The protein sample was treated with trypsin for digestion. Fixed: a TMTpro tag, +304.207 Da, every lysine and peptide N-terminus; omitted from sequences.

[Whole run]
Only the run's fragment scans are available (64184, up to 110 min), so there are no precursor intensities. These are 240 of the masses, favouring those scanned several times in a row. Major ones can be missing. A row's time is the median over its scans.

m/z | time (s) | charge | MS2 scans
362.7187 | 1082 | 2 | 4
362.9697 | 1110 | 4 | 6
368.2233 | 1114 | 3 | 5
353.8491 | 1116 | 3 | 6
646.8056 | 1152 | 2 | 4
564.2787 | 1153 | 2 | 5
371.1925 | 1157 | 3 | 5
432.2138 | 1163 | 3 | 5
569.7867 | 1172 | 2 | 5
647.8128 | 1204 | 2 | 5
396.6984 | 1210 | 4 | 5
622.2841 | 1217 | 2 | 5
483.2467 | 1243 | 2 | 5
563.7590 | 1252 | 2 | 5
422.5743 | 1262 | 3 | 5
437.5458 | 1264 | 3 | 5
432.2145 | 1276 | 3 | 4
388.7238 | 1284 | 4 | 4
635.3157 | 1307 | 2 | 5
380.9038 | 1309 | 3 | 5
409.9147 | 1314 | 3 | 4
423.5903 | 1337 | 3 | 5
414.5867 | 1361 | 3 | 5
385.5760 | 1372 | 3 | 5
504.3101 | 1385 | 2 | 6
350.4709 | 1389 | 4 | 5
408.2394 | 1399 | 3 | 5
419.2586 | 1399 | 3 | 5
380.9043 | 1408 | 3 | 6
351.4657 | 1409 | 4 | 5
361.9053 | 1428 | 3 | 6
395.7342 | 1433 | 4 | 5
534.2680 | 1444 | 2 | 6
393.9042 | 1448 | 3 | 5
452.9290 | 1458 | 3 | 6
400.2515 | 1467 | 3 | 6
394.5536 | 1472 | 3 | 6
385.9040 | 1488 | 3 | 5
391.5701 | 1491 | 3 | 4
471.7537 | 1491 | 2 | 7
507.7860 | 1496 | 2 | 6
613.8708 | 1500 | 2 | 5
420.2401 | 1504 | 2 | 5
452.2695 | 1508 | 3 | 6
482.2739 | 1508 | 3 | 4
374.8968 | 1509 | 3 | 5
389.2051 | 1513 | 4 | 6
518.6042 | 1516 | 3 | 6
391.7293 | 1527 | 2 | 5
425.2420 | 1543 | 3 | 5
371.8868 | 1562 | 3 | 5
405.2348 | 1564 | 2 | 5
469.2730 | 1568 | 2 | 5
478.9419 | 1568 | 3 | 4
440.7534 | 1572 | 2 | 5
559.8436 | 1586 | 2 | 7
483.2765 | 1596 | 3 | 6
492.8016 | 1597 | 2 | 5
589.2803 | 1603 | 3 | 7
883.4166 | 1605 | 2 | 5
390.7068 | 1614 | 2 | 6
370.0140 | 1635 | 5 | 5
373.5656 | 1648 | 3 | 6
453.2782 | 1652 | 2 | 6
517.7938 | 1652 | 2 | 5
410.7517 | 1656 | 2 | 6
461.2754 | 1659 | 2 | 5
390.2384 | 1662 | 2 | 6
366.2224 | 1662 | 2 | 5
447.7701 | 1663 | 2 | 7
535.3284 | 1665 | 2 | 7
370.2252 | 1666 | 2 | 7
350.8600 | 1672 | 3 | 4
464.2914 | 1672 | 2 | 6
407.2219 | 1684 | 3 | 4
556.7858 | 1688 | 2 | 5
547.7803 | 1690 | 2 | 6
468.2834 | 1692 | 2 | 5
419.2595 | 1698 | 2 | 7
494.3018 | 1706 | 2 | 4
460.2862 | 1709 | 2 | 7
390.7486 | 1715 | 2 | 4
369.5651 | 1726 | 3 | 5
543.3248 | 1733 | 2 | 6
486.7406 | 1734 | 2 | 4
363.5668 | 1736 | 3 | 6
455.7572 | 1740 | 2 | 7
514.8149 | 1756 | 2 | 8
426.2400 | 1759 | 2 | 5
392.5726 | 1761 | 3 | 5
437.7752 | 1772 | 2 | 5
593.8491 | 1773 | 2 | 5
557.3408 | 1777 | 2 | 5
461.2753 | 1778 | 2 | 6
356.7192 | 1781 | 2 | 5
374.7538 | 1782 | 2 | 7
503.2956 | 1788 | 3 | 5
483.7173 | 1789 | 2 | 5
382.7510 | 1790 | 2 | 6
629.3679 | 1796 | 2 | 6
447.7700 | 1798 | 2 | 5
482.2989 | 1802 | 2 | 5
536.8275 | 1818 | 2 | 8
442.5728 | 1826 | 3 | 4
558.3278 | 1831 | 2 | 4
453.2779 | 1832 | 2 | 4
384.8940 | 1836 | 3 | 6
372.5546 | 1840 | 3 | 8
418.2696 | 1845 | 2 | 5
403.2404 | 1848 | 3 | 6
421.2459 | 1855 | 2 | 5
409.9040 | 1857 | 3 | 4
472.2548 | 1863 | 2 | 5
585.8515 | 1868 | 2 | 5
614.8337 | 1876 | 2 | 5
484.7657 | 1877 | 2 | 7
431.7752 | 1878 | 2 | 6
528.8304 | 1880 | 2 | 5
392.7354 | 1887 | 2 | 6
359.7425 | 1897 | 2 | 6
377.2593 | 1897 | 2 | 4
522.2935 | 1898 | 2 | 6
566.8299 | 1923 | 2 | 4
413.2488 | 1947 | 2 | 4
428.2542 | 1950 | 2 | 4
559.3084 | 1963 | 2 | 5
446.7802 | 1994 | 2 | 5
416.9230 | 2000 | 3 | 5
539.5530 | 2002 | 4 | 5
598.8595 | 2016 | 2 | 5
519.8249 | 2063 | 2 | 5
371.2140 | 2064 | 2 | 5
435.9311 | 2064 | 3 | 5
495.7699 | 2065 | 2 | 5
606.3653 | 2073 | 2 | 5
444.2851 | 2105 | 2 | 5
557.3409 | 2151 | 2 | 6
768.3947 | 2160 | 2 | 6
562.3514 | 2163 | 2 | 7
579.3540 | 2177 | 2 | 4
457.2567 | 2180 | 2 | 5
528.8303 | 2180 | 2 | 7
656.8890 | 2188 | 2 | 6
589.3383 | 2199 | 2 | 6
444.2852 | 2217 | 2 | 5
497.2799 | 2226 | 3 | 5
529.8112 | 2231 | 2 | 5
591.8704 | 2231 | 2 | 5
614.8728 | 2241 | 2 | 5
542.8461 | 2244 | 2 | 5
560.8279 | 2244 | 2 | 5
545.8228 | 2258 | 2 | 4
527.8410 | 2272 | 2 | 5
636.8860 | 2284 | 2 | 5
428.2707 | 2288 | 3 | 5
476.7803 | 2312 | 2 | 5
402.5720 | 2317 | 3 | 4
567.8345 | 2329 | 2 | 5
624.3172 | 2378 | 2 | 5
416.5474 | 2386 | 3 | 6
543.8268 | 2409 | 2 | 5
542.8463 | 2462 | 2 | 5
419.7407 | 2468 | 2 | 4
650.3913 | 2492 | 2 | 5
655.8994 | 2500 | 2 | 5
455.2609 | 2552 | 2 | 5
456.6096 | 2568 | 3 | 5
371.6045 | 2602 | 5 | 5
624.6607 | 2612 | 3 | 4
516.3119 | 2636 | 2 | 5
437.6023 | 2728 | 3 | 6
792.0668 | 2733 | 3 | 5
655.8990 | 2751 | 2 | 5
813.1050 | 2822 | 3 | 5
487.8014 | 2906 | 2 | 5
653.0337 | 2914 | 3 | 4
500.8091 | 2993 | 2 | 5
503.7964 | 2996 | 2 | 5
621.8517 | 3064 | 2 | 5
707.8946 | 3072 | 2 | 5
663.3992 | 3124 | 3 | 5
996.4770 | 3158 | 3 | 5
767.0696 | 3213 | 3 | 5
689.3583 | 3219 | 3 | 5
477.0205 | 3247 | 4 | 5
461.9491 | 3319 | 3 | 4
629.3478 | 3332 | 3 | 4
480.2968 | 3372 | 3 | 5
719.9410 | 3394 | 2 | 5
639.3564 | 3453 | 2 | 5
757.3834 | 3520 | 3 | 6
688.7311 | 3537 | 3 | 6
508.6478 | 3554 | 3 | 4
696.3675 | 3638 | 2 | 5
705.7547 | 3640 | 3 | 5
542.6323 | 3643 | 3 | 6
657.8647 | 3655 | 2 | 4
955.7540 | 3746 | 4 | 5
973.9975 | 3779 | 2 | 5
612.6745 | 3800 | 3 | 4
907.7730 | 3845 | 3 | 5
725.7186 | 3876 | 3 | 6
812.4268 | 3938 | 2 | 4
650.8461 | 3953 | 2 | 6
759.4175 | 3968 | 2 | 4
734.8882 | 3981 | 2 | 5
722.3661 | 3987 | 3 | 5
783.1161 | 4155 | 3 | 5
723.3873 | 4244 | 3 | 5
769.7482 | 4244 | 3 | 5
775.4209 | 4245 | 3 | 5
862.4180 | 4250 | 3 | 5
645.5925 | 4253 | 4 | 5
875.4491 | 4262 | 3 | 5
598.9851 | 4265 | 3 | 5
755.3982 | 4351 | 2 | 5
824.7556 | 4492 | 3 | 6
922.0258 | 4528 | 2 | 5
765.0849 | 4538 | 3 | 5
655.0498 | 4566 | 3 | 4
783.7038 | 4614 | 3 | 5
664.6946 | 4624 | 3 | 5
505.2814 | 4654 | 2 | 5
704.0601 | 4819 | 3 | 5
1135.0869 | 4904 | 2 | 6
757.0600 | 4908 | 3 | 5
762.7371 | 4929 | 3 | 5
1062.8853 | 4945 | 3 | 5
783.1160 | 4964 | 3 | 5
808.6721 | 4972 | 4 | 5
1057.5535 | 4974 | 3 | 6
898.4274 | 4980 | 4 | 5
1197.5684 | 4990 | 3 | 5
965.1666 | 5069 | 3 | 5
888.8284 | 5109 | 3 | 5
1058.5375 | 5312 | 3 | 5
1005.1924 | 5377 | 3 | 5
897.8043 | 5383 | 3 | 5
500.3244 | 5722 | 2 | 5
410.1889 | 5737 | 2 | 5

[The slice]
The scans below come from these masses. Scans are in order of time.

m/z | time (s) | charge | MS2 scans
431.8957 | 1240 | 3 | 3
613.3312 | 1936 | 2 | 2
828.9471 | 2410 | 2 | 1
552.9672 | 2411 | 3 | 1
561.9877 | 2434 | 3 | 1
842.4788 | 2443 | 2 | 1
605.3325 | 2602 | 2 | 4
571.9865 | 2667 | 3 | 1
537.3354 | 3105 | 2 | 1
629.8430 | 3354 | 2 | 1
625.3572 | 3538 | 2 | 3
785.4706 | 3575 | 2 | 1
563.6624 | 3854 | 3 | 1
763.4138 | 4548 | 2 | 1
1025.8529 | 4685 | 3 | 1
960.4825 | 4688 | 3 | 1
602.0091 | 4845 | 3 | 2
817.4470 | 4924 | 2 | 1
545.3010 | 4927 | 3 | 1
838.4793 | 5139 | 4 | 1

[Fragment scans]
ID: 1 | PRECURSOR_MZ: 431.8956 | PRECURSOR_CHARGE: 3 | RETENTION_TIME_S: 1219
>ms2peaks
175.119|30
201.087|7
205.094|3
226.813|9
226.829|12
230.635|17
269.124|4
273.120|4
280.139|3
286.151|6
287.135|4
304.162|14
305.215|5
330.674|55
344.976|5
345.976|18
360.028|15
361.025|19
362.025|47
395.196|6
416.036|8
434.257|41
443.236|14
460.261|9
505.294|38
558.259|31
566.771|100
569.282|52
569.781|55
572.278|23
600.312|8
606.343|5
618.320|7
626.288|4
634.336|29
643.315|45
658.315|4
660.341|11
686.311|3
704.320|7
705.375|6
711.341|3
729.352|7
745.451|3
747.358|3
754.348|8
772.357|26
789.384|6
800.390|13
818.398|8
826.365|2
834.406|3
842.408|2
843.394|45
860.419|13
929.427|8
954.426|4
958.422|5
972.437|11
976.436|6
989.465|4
Identified fragments: 175.119 [y1 +R] | 304.162 [y2 +E] | 460.261 [y3 +R] | 230.635 [y3²⁺] | 660.341 [y5 +AE] | 330.674 [y5²⁺] | 789.384 [y6 +E] | 395.196 [y6²⁺] | 860.419 [y7 +A] | 434.257 [b1 +E] | 505.294 [b2 +A] | 634.336 [b3 +E] | 705.375 [b4 +A] | 286.151 [y2-H2O] | 287.135 [y2-NH3] | 443.236 [y3-NH3] | 572.278 [y4-NH3] | 643.315 [y5-NH3] | 772.357 [y6-NH3] | 842.408 [y7-H2O] | 843.394 [y7-NH3] | 606.343 [a3] | 201.087 [internal AE] | 305.215 [tag ion]
Likeliest peptide: EAEAERER
Chance of being right: 99%

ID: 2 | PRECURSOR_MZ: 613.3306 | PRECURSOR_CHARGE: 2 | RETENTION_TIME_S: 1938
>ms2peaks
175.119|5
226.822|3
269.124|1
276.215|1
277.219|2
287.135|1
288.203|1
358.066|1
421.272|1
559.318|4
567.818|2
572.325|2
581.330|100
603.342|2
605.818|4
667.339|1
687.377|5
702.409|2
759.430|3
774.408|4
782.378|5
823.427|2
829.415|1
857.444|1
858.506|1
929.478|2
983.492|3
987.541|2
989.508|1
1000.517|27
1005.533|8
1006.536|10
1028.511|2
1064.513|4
Identified fragments: 175.119 [y1 +R] | 559.318 [y5] | 687.377 [y7 +AG] | 774.408 [y8 +S] | 667.339 [b4] | 823.427 [b6 +VG] | 287.135 [y2-NH3] | 603.342 [b4-CH4SO] | 702.409 [b5-CH4SO] | 759.430 [b6-CH4SO] | 987.541 [b8-CH4SO] | 581.330 [precursor-CH4SO²⁺]
Likeliest peptide: M(+15.99)SAGVGVER
Chance of being right: 90%

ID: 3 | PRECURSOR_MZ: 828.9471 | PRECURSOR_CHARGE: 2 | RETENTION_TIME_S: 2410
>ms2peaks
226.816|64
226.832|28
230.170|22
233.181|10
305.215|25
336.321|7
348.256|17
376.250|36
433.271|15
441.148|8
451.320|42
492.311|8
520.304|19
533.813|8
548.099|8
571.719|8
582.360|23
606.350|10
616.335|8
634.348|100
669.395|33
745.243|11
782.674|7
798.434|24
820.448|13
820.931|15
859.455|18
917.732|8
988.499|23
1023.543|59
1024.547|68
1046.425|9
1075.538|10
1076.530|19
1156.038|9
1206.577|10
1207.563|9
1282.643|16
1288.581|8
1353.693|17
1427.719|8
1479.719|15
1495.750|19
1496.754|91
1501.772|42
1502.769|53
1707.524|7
Identified fragments: 451.320 [y1 +K] | 582.360 [y2 +M] | 669.395 [y3 +S] | 798.434 [y4 +E] | 1023.543 [y6 +PQ] | 376.250 [b1 +A] | 433.271 [b2 +G] | 520.304 [b3 +S] | 634.348 [b4 +N] | 859.455 [b6 +PQ] | 988.499 [b7 +E] | 1075.538 [b8 +S] | 1206.577 [b9 +M] | 616.335 [b4-H2O] | 348.256 [a1] | 492.311 [a3] | 606.350 [a4] | 305.215 [tag ion] | 1024.547 [y6 13C]
Likeliest peptide: AGSNPQESMK
Chance of being right: 99%

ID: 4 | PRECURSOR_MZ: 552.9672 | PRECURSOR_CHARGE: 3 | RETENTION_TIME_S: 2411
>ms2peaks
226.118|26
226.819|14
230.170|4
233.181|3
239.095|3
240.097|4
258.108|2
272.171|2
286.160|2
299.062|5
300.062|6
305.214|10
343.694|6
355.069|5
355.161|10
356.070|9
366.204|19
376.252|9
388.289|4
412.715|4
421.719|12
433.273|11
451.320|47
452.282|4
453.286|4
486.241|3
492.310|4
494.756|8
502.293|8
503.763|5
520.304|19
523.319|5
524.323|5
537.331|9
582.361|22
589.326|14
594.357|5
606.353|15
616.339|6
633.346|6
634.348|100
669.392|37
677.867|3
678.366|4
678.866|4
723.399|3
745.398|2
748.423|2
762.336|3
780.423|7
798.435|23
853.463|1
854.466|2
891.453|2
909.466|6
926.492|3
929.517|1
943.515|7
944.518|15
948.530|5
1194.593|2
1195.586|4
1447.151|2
The same neutral mass as scan 3, in a different charge state and at about the same time. Recurring here: that scan's b1, b2, b3, b4, y1, y2, y3 and y4.
Identified fragments: 451.320 [y1 +K] | 582.361 [y2 +M] | 669.392 [y3 +S] | 798.435 [y4 +E] | 926.492 [y5 +Q] | 376.252 [b1 +A] | 433.273 [b2 +G] | 520.304 [b3 +S] | 634.348 [b4 +N] | 780.423 [y4-H2O] | 909.466 [y5-NH3] | 503.763 [y6-NH3²⁺] | 502.293 [b3-H2O] | 616.339 [b4-H2O] | 492.310 [a3] | 606.353 [a4] | 226.118 [internal PQ] | 240.097 [internal QE-H2O] | 258.108 [internal QE] | 355.161 [internal PQE] | 305.214 [tag ion]
Likeliest peptide: AGSNPQESMK
Chance of being right: 99%

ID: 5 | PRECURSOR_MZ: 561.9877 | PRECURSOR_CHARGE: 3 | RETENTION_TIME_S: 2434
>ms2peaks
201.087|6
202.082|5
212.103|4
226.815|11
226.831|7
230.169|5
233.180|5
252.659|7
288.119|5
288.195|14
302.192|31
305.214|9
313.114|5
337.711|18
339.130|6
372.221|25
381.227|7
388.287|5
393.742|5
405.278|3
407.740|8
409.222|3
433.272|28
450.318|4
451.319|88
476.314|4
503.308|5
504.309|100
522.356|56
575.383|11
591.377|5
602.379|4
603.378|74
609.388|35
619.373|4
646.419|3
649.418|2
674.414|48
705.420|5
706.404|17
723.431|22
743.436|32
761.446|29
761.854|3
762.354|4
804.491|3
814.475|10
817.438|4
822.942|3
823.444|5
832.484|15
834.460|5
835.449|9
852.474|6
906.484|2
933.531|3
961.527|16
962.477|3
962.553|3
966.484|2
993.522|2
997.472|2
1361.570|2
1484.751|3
Identified fragments: 451.319 [y1 +K] | 522.356 [y2 +A] | 609.388 [y3 +S] | 723.431 [y4 +N] | 852.474 [y5 +E] | 433.272 [b1 +Q] | 504.309 [b2 +A] | 603.378 [b3 +V] | 674.414 [b4 +A] | 761.446 [b5 +S] | 832.484 [b6 +A] | 961.527 [b7 +E] | 591.377 [y3-H2O] | 705.420 [y4-H2O] | 706.404 [y4-NH3] | 834.460 [y5-H2O] | 835.449 [y5-NH3] | 906.484 [y6-NH3] | 993.522 [y7-NH3] | 743.436 [b5-H2O] | 814.475 [b6-H2O] | 405.278 [a1] | 476.314 [a2] | 575.383 [a3] | 646.419 [a4] | 804.491 [a6] | 933.531 [a7] | 201.087 [internal AE] | 202.082 [internal NS] | 288.119 [internal SAE] | 305.214 [tag ion]
Likeliest peptide: QAVASAENSAK
Chance of being right: 99%

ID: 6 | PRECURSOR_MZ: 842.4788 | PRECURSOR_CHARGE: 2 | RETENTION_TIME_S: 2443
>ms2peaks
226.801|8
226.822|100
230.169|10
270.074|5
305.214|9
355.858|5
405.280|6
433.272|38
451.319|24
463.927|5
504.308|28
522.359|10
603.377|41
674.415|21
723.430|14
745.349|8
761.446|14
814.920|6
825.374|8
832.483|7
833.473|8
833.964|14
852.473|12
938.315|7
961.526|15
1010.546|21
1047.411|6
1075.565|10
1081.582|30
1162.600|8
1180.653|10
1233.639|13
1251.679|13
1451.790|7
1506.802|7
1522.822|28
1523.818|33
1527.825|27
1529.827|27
Same neutral mass as scan 5, at another charge and at about the same time. Recurring here: that scan's b4, b5, b6, b7, y1, y2, y4 and y5.
Identified fragments: 451.319 [y1 +K] | 522.359 [y2 +A] | 723.430 [y4 +NS] | 852.473 [y5 +E] | 1010.546 [y7 +SA] | 1081.582 [y8 +A] | 1180.653 [y9 +V] | 1251.679 [y10 +A] | 433.272 [b1 +Q] | 504.308 [b2 +A] | 603.377 [b3 +V] | 674.415 [b4 +A] | 761.446 [b5 +S] | 832.483 [b6 +A] | 961.526 [b7 +E] | 1075.565 [b8 +N] | 1162.600 [b9 +S] | 1233.639 [b10 +A] | 405.280 [a1] | 833.473 [precursor-H2O²⁺] | 833.964 [precursor-NH3²⁺] | 305.214 [tag ion]
Likeliest peptide: QAVASAENSAK
Chance of being right: 99%

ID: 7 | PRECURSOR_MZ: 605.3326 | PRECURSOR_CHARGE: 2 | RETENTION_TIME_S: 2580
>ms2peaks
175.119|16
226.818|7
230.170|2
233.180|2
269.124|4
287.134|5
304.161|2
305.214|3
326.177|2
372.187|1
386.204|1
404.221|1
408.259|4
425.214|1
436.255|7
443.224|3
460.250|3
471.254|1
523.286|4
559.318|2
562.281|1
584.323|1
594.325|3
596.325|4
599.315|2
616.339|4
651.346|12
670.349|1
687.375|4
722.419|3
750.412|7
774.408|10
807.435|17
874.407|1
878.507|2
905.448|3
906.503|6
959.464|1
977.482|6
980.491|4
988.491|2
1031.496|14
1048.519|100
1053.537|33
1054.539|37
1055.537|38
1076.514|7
Against scan 2, this peptide measures about 16.00 Da lighter. The peaks in common include that scan's y1, y5, y7 and y8. Shifted by that mass: scan 2's b4 to 651.346, b6 to 807.435.
Identified fragments: 175.119 [y1 +R] | 304.161 [y2 +E] | 460.250 [y4 +GV] | 559.318 [y5 +V] | 616.339 [y6 +G] | 687.375 [y7 +A] | 774.408 [y8 +S] | 436.255 [b1 +M] | 523.286 [b2 +S] | 594.325 [b3 +A] | 651.346 [b4 +G] | 750.412 [b5 +V] | 807.435 [b6 +G] | 906.503 [b7 +V] | 287.134 [y2-NH3] | 386.204 [y3-NH3] | 443.224 [y4-NH3] | 599.315 [y6-NH3] | 670.349 [y7-NH3] | 408.259 [a1] | 722.419 [a5] | 878.507 [a7] | 596.325 [precursor-H2O²⁺] | 305.214 [tag ion]
Likeliest peptide: MSAGVGVER
Chance of being right: 99%

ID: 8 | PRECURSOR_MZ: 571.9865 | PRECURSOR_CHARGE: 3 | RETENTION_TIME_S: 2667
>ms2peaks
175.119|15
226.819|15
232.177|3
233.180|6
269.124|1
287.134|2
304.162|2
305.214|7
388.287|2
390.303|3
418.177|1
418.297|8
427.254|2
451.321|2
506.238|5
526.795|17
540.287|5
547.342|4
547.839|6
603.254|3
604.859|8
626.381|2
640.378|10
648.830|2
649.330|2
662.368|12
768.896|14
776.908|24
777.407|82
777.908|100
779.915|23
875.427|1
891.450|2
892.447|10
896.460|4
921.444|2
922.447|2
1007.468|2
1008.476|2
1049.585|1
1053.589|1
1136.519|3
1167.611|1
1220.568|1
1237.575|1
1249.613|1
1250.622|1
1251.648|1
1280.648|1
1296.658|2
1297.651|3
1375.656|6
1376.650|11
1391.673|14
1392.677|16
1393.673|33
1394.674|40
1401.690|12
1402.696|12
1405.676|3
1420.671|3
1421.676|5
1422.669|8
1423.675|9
Identified fragments: 175.119 [y1 +R] | 304.162 [y2 +E] | 506.238 [y4 +AM] | 526.795 [y6²⁺ +KN] | 1167.611 [y7 +D] | 1296.658 [y8 +E] | 648.830 [y8²⁺] | 418.297 [b1 +I] | 547.342 [b2 +E] | 662.368 [b3 +D] | 547.839 [b4²⁺ +K] | 604.859 [b5²⁺ +N] | 640.378 [b6²⁺ +A] | 287.134 [y2-NH3] | 418.177 [y3-NH3] | 603.254 [y5-NH3] | 390.303 [a1] | 305.214 [tag ion] | 649.330 [y8²⁺ 13C] | 1297.651 [y8 13C]
Likeliest peptide: IEDKNAMER
Chance of being right: 99%

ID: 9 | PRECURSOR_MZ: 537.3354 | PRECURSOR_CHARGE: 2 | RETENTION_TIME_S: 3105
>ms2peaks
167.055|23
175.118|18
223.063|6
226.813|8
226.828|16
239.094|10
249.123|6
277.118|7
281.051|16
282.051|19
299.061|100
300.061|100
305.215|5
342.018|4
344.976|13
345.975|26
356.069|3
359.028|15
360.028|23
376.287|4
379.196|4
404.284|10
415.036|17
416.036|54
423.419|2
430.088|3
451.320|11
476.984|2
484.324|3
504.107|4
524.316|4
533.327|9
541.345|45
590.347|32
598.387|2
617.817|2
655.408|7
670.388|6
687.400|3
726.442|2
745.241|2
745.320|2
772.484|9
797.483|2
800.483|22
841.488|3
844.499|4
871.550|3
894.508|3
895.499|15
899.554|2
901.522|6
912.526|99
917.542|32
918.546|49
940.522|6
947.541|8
Identified fragments: 175.118 [y1 +R] | 484.324 [y4 +PLV] | 541.345 [y5 +G] | 670.388 [y6 +E] | 404.284 [b1 +V] | 533.327 [b2 +E] | 590.347 [b3 +G] | 687.400 [b4 +P] | 800.483 [b5 +L] | 899.554 [b6 +V] | 524.316 [y5-NH3] | 376.287 [a1] | 772.484 [a5] | 305.215 [tag ion]
Likeliest peptide: VEGPLVR
Chance of being right: 85%

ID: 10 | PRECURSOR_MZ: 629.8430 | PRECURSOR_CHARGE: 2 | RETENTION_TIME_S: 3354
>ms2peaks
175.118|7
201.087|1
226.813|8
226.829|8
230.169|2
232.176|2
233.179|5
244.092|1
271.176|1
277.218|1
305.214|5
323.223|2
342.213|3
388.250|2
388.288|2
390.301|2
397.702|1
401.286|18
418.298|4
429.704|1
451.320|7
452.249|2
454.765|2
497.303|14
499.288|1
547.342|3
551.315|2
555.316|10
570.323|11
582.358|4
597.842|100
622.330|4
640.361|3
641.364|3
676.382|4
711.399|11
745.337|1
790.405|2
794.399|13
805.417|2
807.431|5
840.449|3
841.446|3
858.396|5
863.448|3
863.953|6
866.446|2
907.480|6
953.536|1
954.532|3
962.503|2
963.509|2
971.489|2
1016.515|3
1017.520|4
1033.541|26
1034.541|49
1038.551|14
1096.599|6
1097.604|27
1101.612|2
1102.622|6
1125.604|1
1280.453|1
Identified fragments: 175.118 [y1 +R] | 401.286 [y3 +LI] | 807.431 [y6 +YQD] | 452.249 [b1 +M(+15.99)] | 858.396 [b4 +YQD] | 971.489 [b5 +L] | 271.176 [y2-NH3] | 499.288 [y4-NH3] | 790.405 [y6-NH3] | 551.315 [b2-CH4SO] | 794.399 [b4-CH4SO] | 907.480 [b5-CH4SO] | 597.842 [precursor-CH4SO²⁺] | 305.214 [tag ion]
Likeliest peptide: M(+15.99)YQDLIR
Chance of being right: 90%

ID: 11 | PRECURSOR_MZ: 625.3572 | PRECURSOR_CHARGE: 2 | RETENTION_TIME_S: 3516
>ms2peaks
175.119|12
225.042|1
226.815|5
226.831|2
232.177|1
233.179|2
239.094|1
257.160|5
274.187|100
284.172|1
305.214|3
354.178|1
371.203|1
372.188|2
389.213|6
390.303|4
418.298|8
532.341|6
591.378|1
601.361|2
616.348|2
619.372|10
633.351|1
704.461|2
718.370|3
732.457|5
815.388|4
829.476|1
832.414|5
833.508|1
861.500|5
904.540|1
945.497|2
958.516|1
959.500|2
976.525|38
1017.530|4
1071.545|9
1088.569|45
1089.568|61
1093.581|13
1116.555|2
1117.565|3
Identified fragments: 175.119 [y1 +R] | 274.187 [y2 +V] | 389.213 [y3 +D] | 718.370 [y6 +SLE] | 832.414 [y7 +N] | 418.298 [b1 +L] | 532.341 [b2 +N] | 619.372 [b3 +S] | 732.457 [b4 +L] | 861.500 [b5 +E] | 976.525 [b6 +D] | 257.160 [y2-NH3] | 371.203 [y3-H2O] | 372.188 [y3-NH3] | 815.388 [y7-NH3] | 601.361 [b3-H2O] | 958.516 [b6-H2O] | 959.500 [b6-NH3] | 390.303 [a1] | 591.378 [a3] | 704.461 [a4] | 833.508 [a5] | 616.348 [precursor-H2O²⁺] | 305.214 [tag ion]
Likeliest peptide: LNSLEDVR
Chance of being right: 99%

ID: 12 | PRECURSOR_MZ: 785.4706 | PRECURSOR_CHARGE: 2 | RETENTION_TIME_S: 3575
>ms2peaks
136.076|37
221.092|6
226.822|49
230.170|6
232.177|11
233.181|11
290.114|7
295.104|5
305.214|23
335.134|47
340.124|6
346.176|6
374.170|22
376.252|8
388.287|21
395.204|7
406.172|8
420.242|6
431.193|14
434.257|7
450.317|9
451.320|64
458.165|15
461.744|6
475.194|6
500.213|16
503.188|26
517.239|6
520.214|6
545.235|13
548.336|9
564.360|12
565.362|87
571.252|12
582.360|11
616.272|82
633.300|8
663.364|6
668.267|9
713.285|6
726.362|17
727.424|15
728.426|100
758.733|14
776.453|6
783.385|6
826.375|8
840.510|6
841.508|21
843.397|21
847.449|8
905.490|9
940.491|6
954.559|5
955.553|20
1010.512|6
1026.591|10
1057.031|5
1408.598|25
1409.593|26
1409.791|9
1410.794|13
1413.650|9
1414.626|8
Identified fragments: 451.320 [y1 +K] | 376.252 [b1 +A] | 663.364 [b4 +SAQ(+0.98)] | 776.453 [b5 +L] | 905.490 [b6 +E] | 305.214 [tag ion]
Likeliest peptide: ASAQ(+0.98)LETIK
Chance of being right: 60%

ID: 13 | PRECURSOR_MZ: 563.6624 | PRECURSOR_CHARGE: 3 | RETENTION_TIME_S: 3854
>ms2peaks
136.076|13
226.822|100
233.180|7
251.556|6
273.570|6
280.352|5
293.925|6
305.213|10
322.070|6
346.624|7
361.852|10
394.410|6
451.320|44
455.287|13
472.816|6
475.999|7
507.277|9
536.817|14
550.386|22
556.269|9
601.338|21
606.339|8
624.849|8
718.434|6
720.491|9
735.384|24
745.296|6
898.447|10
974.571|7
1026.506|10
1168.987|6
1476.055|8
Identified fragments: 451.320 [y1 +K] | 550.386 [y2 +V] | 720.491 [y4 +GL] | 507.277 [b2 +SD] | 606.339 [b3 +V] | 735.384 [b4 +E] | 898.447 [b5 +Y] | 1026.506 [b7 +AG] | 136.076 [imm Y] | 305.213 [tag ion]
Likeliest peptide: SDVEYAGLVK
Chance of being right: 99%

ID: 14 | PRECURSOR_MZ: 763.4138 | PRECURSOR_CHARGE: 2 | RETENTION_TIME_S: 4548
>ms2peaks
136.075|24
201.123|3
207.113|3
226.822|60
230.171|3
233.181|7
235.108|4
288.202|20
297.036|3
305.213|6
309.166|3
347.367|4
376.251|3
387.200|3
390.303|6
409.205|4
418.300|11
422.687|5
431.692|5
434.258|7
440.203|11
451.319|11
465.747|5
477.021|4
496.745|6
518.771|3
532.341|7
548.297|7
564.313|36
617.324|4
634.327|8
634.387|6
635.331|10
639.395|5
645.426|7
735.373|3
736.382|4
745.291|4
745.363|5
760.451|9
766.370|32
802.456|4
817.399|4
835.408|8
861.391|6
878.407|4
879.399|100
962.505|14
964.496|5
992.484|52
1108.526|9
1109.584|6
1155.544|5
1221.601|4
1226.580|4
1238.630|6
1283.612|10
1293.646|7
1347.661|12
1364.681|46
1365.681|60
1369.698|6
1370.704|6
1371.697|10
Identified fragments: 288.202 [y2 +IR] | 564.313 [y4 +FE] | 766.370 [y6 +SD] | 1108.526 [y9 +NLD] | 418.300 [b1 +I] | 532.341 [b2 +N] | 645.426 [b3 +L] | 760.451 [b4 +D] | 962.505 [b6 +SD] | 1109.584 [b7 +F] | 1238.630 [b8 +E] | 1221.601 [b8-NH3] | 390.303 [a1] | 305.213 [tag ion]
Likeliest peptide: INLDSDFEIR
Chance of being right: 90%
Other contenders: INIDSDFEIR - 5%
These differ only by I and L, which have the same mass.

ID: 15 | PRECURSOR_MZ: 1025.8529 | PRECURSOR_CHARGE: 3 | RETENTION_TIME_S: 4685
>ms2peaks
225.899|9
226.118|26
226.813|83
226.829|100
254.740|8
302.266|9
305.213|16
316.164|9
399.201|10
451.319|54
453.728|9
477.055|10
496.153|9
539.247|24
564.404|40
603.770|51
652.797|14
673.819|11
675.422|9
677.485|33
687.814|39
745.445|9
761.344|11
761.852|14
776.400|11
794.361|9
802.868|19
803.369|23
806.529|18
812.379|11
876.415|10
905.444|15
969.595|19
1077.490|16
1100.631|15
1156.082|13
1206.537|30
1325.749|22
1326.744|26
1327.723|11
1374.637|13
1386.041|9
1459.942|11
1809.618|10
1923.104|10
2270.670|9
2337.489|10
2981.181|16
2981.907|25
Identified fragments: 451.319 [y1 +K] | 564.404 [y2 +I] | 677.485 [y3 +L] | 806.529 [y4 +E] | 969.595 [y5 +Y] | 1100.631 [y6 +M] | 1325.749 [y8 +PQ] | 776.400 [b4] | 905.444 [b5 +E] | 1077.490 [b7 +GD] | 539.247 [b7²⁺] | 1206.537 [b8 +E] | 603.770 [b8²⁺] | 1374.637 [b10 +PA] | 687.814 [b10²⁺] | 761.344 [b11²⁺ +F] | 802.868 [b12-H2O²⁺] | 803.369 [b12-NH3²⁺] | 226.118 [internal QP] | 316.164 [internal PAF] | 305.213 [tag ion] | 761.852 [b11²⁺ 13C] | 1326.744 [y8 13C]
Likeliest peptide: YGHNEGDEPAFTQPQMYELIK
Chance of being right: 99%

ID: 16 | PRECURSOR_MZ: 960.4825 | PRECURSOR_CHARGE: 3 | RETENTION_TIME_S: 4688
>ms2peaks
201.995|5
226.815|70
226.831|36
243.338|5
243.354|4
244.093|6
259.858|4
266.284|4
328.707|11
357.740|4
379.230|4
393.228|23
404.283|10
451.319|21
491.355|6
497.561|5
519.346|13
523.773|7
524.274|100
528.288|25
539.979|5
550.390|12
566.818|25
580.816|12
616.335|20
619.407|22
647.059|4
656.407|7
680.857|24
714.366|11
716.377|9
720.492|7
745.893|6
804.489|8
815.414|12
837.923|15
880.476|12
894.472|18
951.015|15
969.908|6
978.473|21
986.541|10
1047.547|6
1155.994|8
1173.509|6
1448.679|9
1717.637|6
Identified fragments: 528.288 [y5] | 714.366 [y6 +W] | 815.414 [y7 +T] | 978.473 [y8 +Y] | 1448.679 [y12] | 519.346 [b2 +TL] | 656.407 [b3 +H] | 328.707 [b3²⁺] | 393.228 [b4²⁺ +E] | 1047.547 [b6 +FD] | 524.274 [b6²⁺] | 580.816 [b7²⁺ +I] | 616.335 [b8²⁺ +A] | 680.857 [b9²⁺ +E] | 716.377 [b10²⁺ +A] | 837.923 [b12²⁺ +NE] | 491.355 [a2] | 244.093 [internal NE]
Likeliest peptide: TLHEFDIAEANENIYTWPQGAR
Chance of being right: 99%

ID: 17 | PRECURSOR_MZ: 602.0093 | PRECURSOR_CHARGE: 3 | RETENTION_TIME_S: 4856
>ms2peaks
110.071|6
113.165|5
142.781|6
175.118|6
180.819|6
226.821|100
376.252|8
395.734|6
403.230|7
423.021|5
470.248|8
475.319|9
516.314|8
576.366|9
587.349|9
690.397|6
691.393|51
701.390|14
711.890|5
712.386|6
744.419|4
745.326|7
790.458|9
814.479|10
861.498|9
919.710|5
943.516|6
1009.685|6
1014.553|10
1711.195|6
Identified fragments: 175.118 [y1 +R] | 403.230 [y3 +VE] | 516.314 [y4 +L] | 587.349 [y5 +A] | 701.390 [y6 +N] | 814.479 [y7 +L] | 943.516 [y8 +E] | 1014.553 [y9 +A] | 376.252 [b1 +A] | 475.319 [b2 +V] | 576.366 [b3 +T] | 691.393 [b4 +N(+0.98)] | 790.458 [b5 +V] | 861.498 [b6 +A]
Likeliest peptide: AVTN(+0.98)VAELNALVER
Chance of being right: 99%

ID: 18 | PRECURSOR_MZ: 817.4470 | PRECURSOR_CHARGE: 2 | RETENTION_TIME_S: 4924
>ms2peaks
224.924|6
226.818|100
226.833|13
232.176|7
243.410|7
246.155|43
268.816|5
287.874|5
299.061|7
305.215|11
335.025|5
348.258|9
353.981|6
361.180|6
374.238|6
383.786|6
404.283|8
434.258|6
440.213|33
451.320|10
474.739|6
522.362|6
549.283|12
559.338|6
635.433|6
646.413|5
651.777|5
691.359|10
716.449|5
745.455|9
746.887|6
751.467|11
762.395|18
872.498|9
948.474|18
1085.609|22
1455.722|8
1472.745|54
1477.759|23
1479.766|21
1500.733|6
Identified fragments: 246.155 [y2 +AR] | 361.180 [y3 +D] | 872.498 [y7] | 1085.609 [y10 +AAA] | 434.258 [b1 +E] | 549.283 [b2 +D] | 691.359 [b4 +AA] | 762.395 [b5 +A] | 948.474 [b6 +W] | 305.215 [tag ion]
Likeliest peptide: EDAAAWIVLDAR
Chance of being right: 99%

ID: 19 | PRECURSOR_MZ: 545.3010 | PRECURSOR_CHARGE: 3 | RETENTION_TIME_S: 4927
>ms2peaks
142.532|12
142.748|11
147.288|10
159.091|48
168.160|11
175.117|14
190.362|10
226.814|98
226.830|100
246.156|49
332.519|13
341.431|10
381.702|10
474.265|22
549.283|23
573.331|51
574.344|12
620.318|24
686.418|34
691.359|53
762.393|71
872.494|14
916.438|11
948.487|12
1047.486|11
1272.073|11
The same neutral mass as scan 18, in a different charge state and at about the same time. Shared peaks include scan 18's b2, b4, b5, b6, y2 and y7.
Identified fragments: 175.117 [y1 +R] | 246.156 [y2 +A] | 474.265 [y4 +LD] | 573.331 [y5 +V] | 686.418 [y6 +I] | 872.494 [y7 +W] | 549.283 [b2 +ED] | 620.318 [b3 +A] | 691.359 [b4 +A] | 762.393 [b5 +A] | 948.487 [b6 +W] | 159.091 [imm W]
Likeliest peptide: EDAAAWIVLDAR
Chance of being right: 99%

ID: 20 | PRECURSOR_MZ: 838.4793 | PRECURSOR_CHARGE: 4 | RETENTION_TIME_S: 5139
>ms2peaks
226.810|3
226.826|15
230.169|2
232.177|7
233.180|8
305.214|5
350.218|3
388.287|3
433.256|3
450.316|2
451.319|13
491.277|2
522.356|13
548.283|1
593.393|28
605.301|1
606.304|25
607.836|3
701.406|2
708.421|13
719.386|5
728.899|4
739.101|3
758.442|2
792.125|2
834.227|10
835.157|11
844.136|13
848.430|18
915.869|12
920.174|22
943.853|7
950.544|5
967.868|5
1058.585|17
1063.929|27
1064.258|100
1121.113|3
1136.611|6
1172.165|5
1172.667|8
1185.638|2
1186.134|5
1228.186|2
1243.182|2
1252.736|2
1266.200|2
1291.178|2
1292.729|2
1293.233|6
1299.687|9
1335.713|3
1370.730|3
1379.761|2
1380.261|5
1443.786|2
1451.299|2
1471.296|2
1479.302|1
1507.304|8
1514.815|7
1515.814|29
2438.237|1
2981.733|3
Identified fragments: 451.319 [y1 +K] | 522.356 [y2 +A] | 593.393 [y3 +A] | 708.421 [y4 +D] | 950.544 [y6 +EL] | 1136.611 [y8 +GE] | 835.157 [y17³⁺] | 915.869 [y19³⁺ +IE] | 491.277 [b2 +GE] | 606.304 [b3 +D] | 719.386 [b4 +I] | 848.430 [b5 +E] | 607.836 [b8²⁺ +PLR] | 728.899 [b10²⁺ +LE] | 701.406 [b13³⁺ +VNK] | 739.101 [b14³⁺ +L] | 844.136 [b17³⁺ +GEE] | 1379.761 [b19²⁺ +LD] | 920.174 [b19³⁺] | 943.853 [b20³⁺ +A] | 834.227 [precursor-NH3⁴⁺] | 305.214 [tag ion] | 1380.261 [b19²⁺ 13C]
Likeliest peptide: GEDIEPLRLEVNKLGEELDAAK
Chance of being right: 99%

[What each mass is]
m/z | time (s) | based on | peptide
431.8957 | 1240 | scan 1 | EAEAERER
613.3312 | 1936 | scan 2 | M(+15.99)SAGVGVER
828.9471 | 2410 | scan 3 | AGSNPQESMK
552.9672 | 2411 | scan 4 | AGSNPQESMK
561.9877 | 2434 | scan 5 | QAVASAENSAK
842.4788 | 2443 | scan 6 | QAVASAENSAK
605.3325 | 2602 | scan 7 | MSAGVGVER
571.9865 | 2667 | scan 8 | IEDKNAMER
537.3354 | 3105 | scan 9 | VEGPLVR
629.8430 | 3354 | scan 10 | M(+15.99)YQDLIR
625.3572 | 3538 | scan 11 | LNSLEDVR
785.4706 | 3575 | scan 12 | ASAQ(+0.98)LETIK (uncertain)
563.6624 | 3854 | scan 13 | SDVEYAGLVK
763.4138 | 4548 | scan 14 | INLDSDFEIR
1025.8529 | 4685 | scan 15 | YGHNEGDEPAFTQPQMYELIK
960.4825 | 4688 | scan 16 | TLHEFDIAEANENIYTWPQGAR
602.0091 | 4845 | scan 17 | AVTN(+0.98)VAELNALVER
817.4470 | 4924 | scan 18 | EDAAAWIVLDAR
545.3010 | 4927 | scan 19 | EDAAAWIVLDAR
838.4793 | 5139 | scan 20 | GEDIEPLRLEVNKLGEELDAAK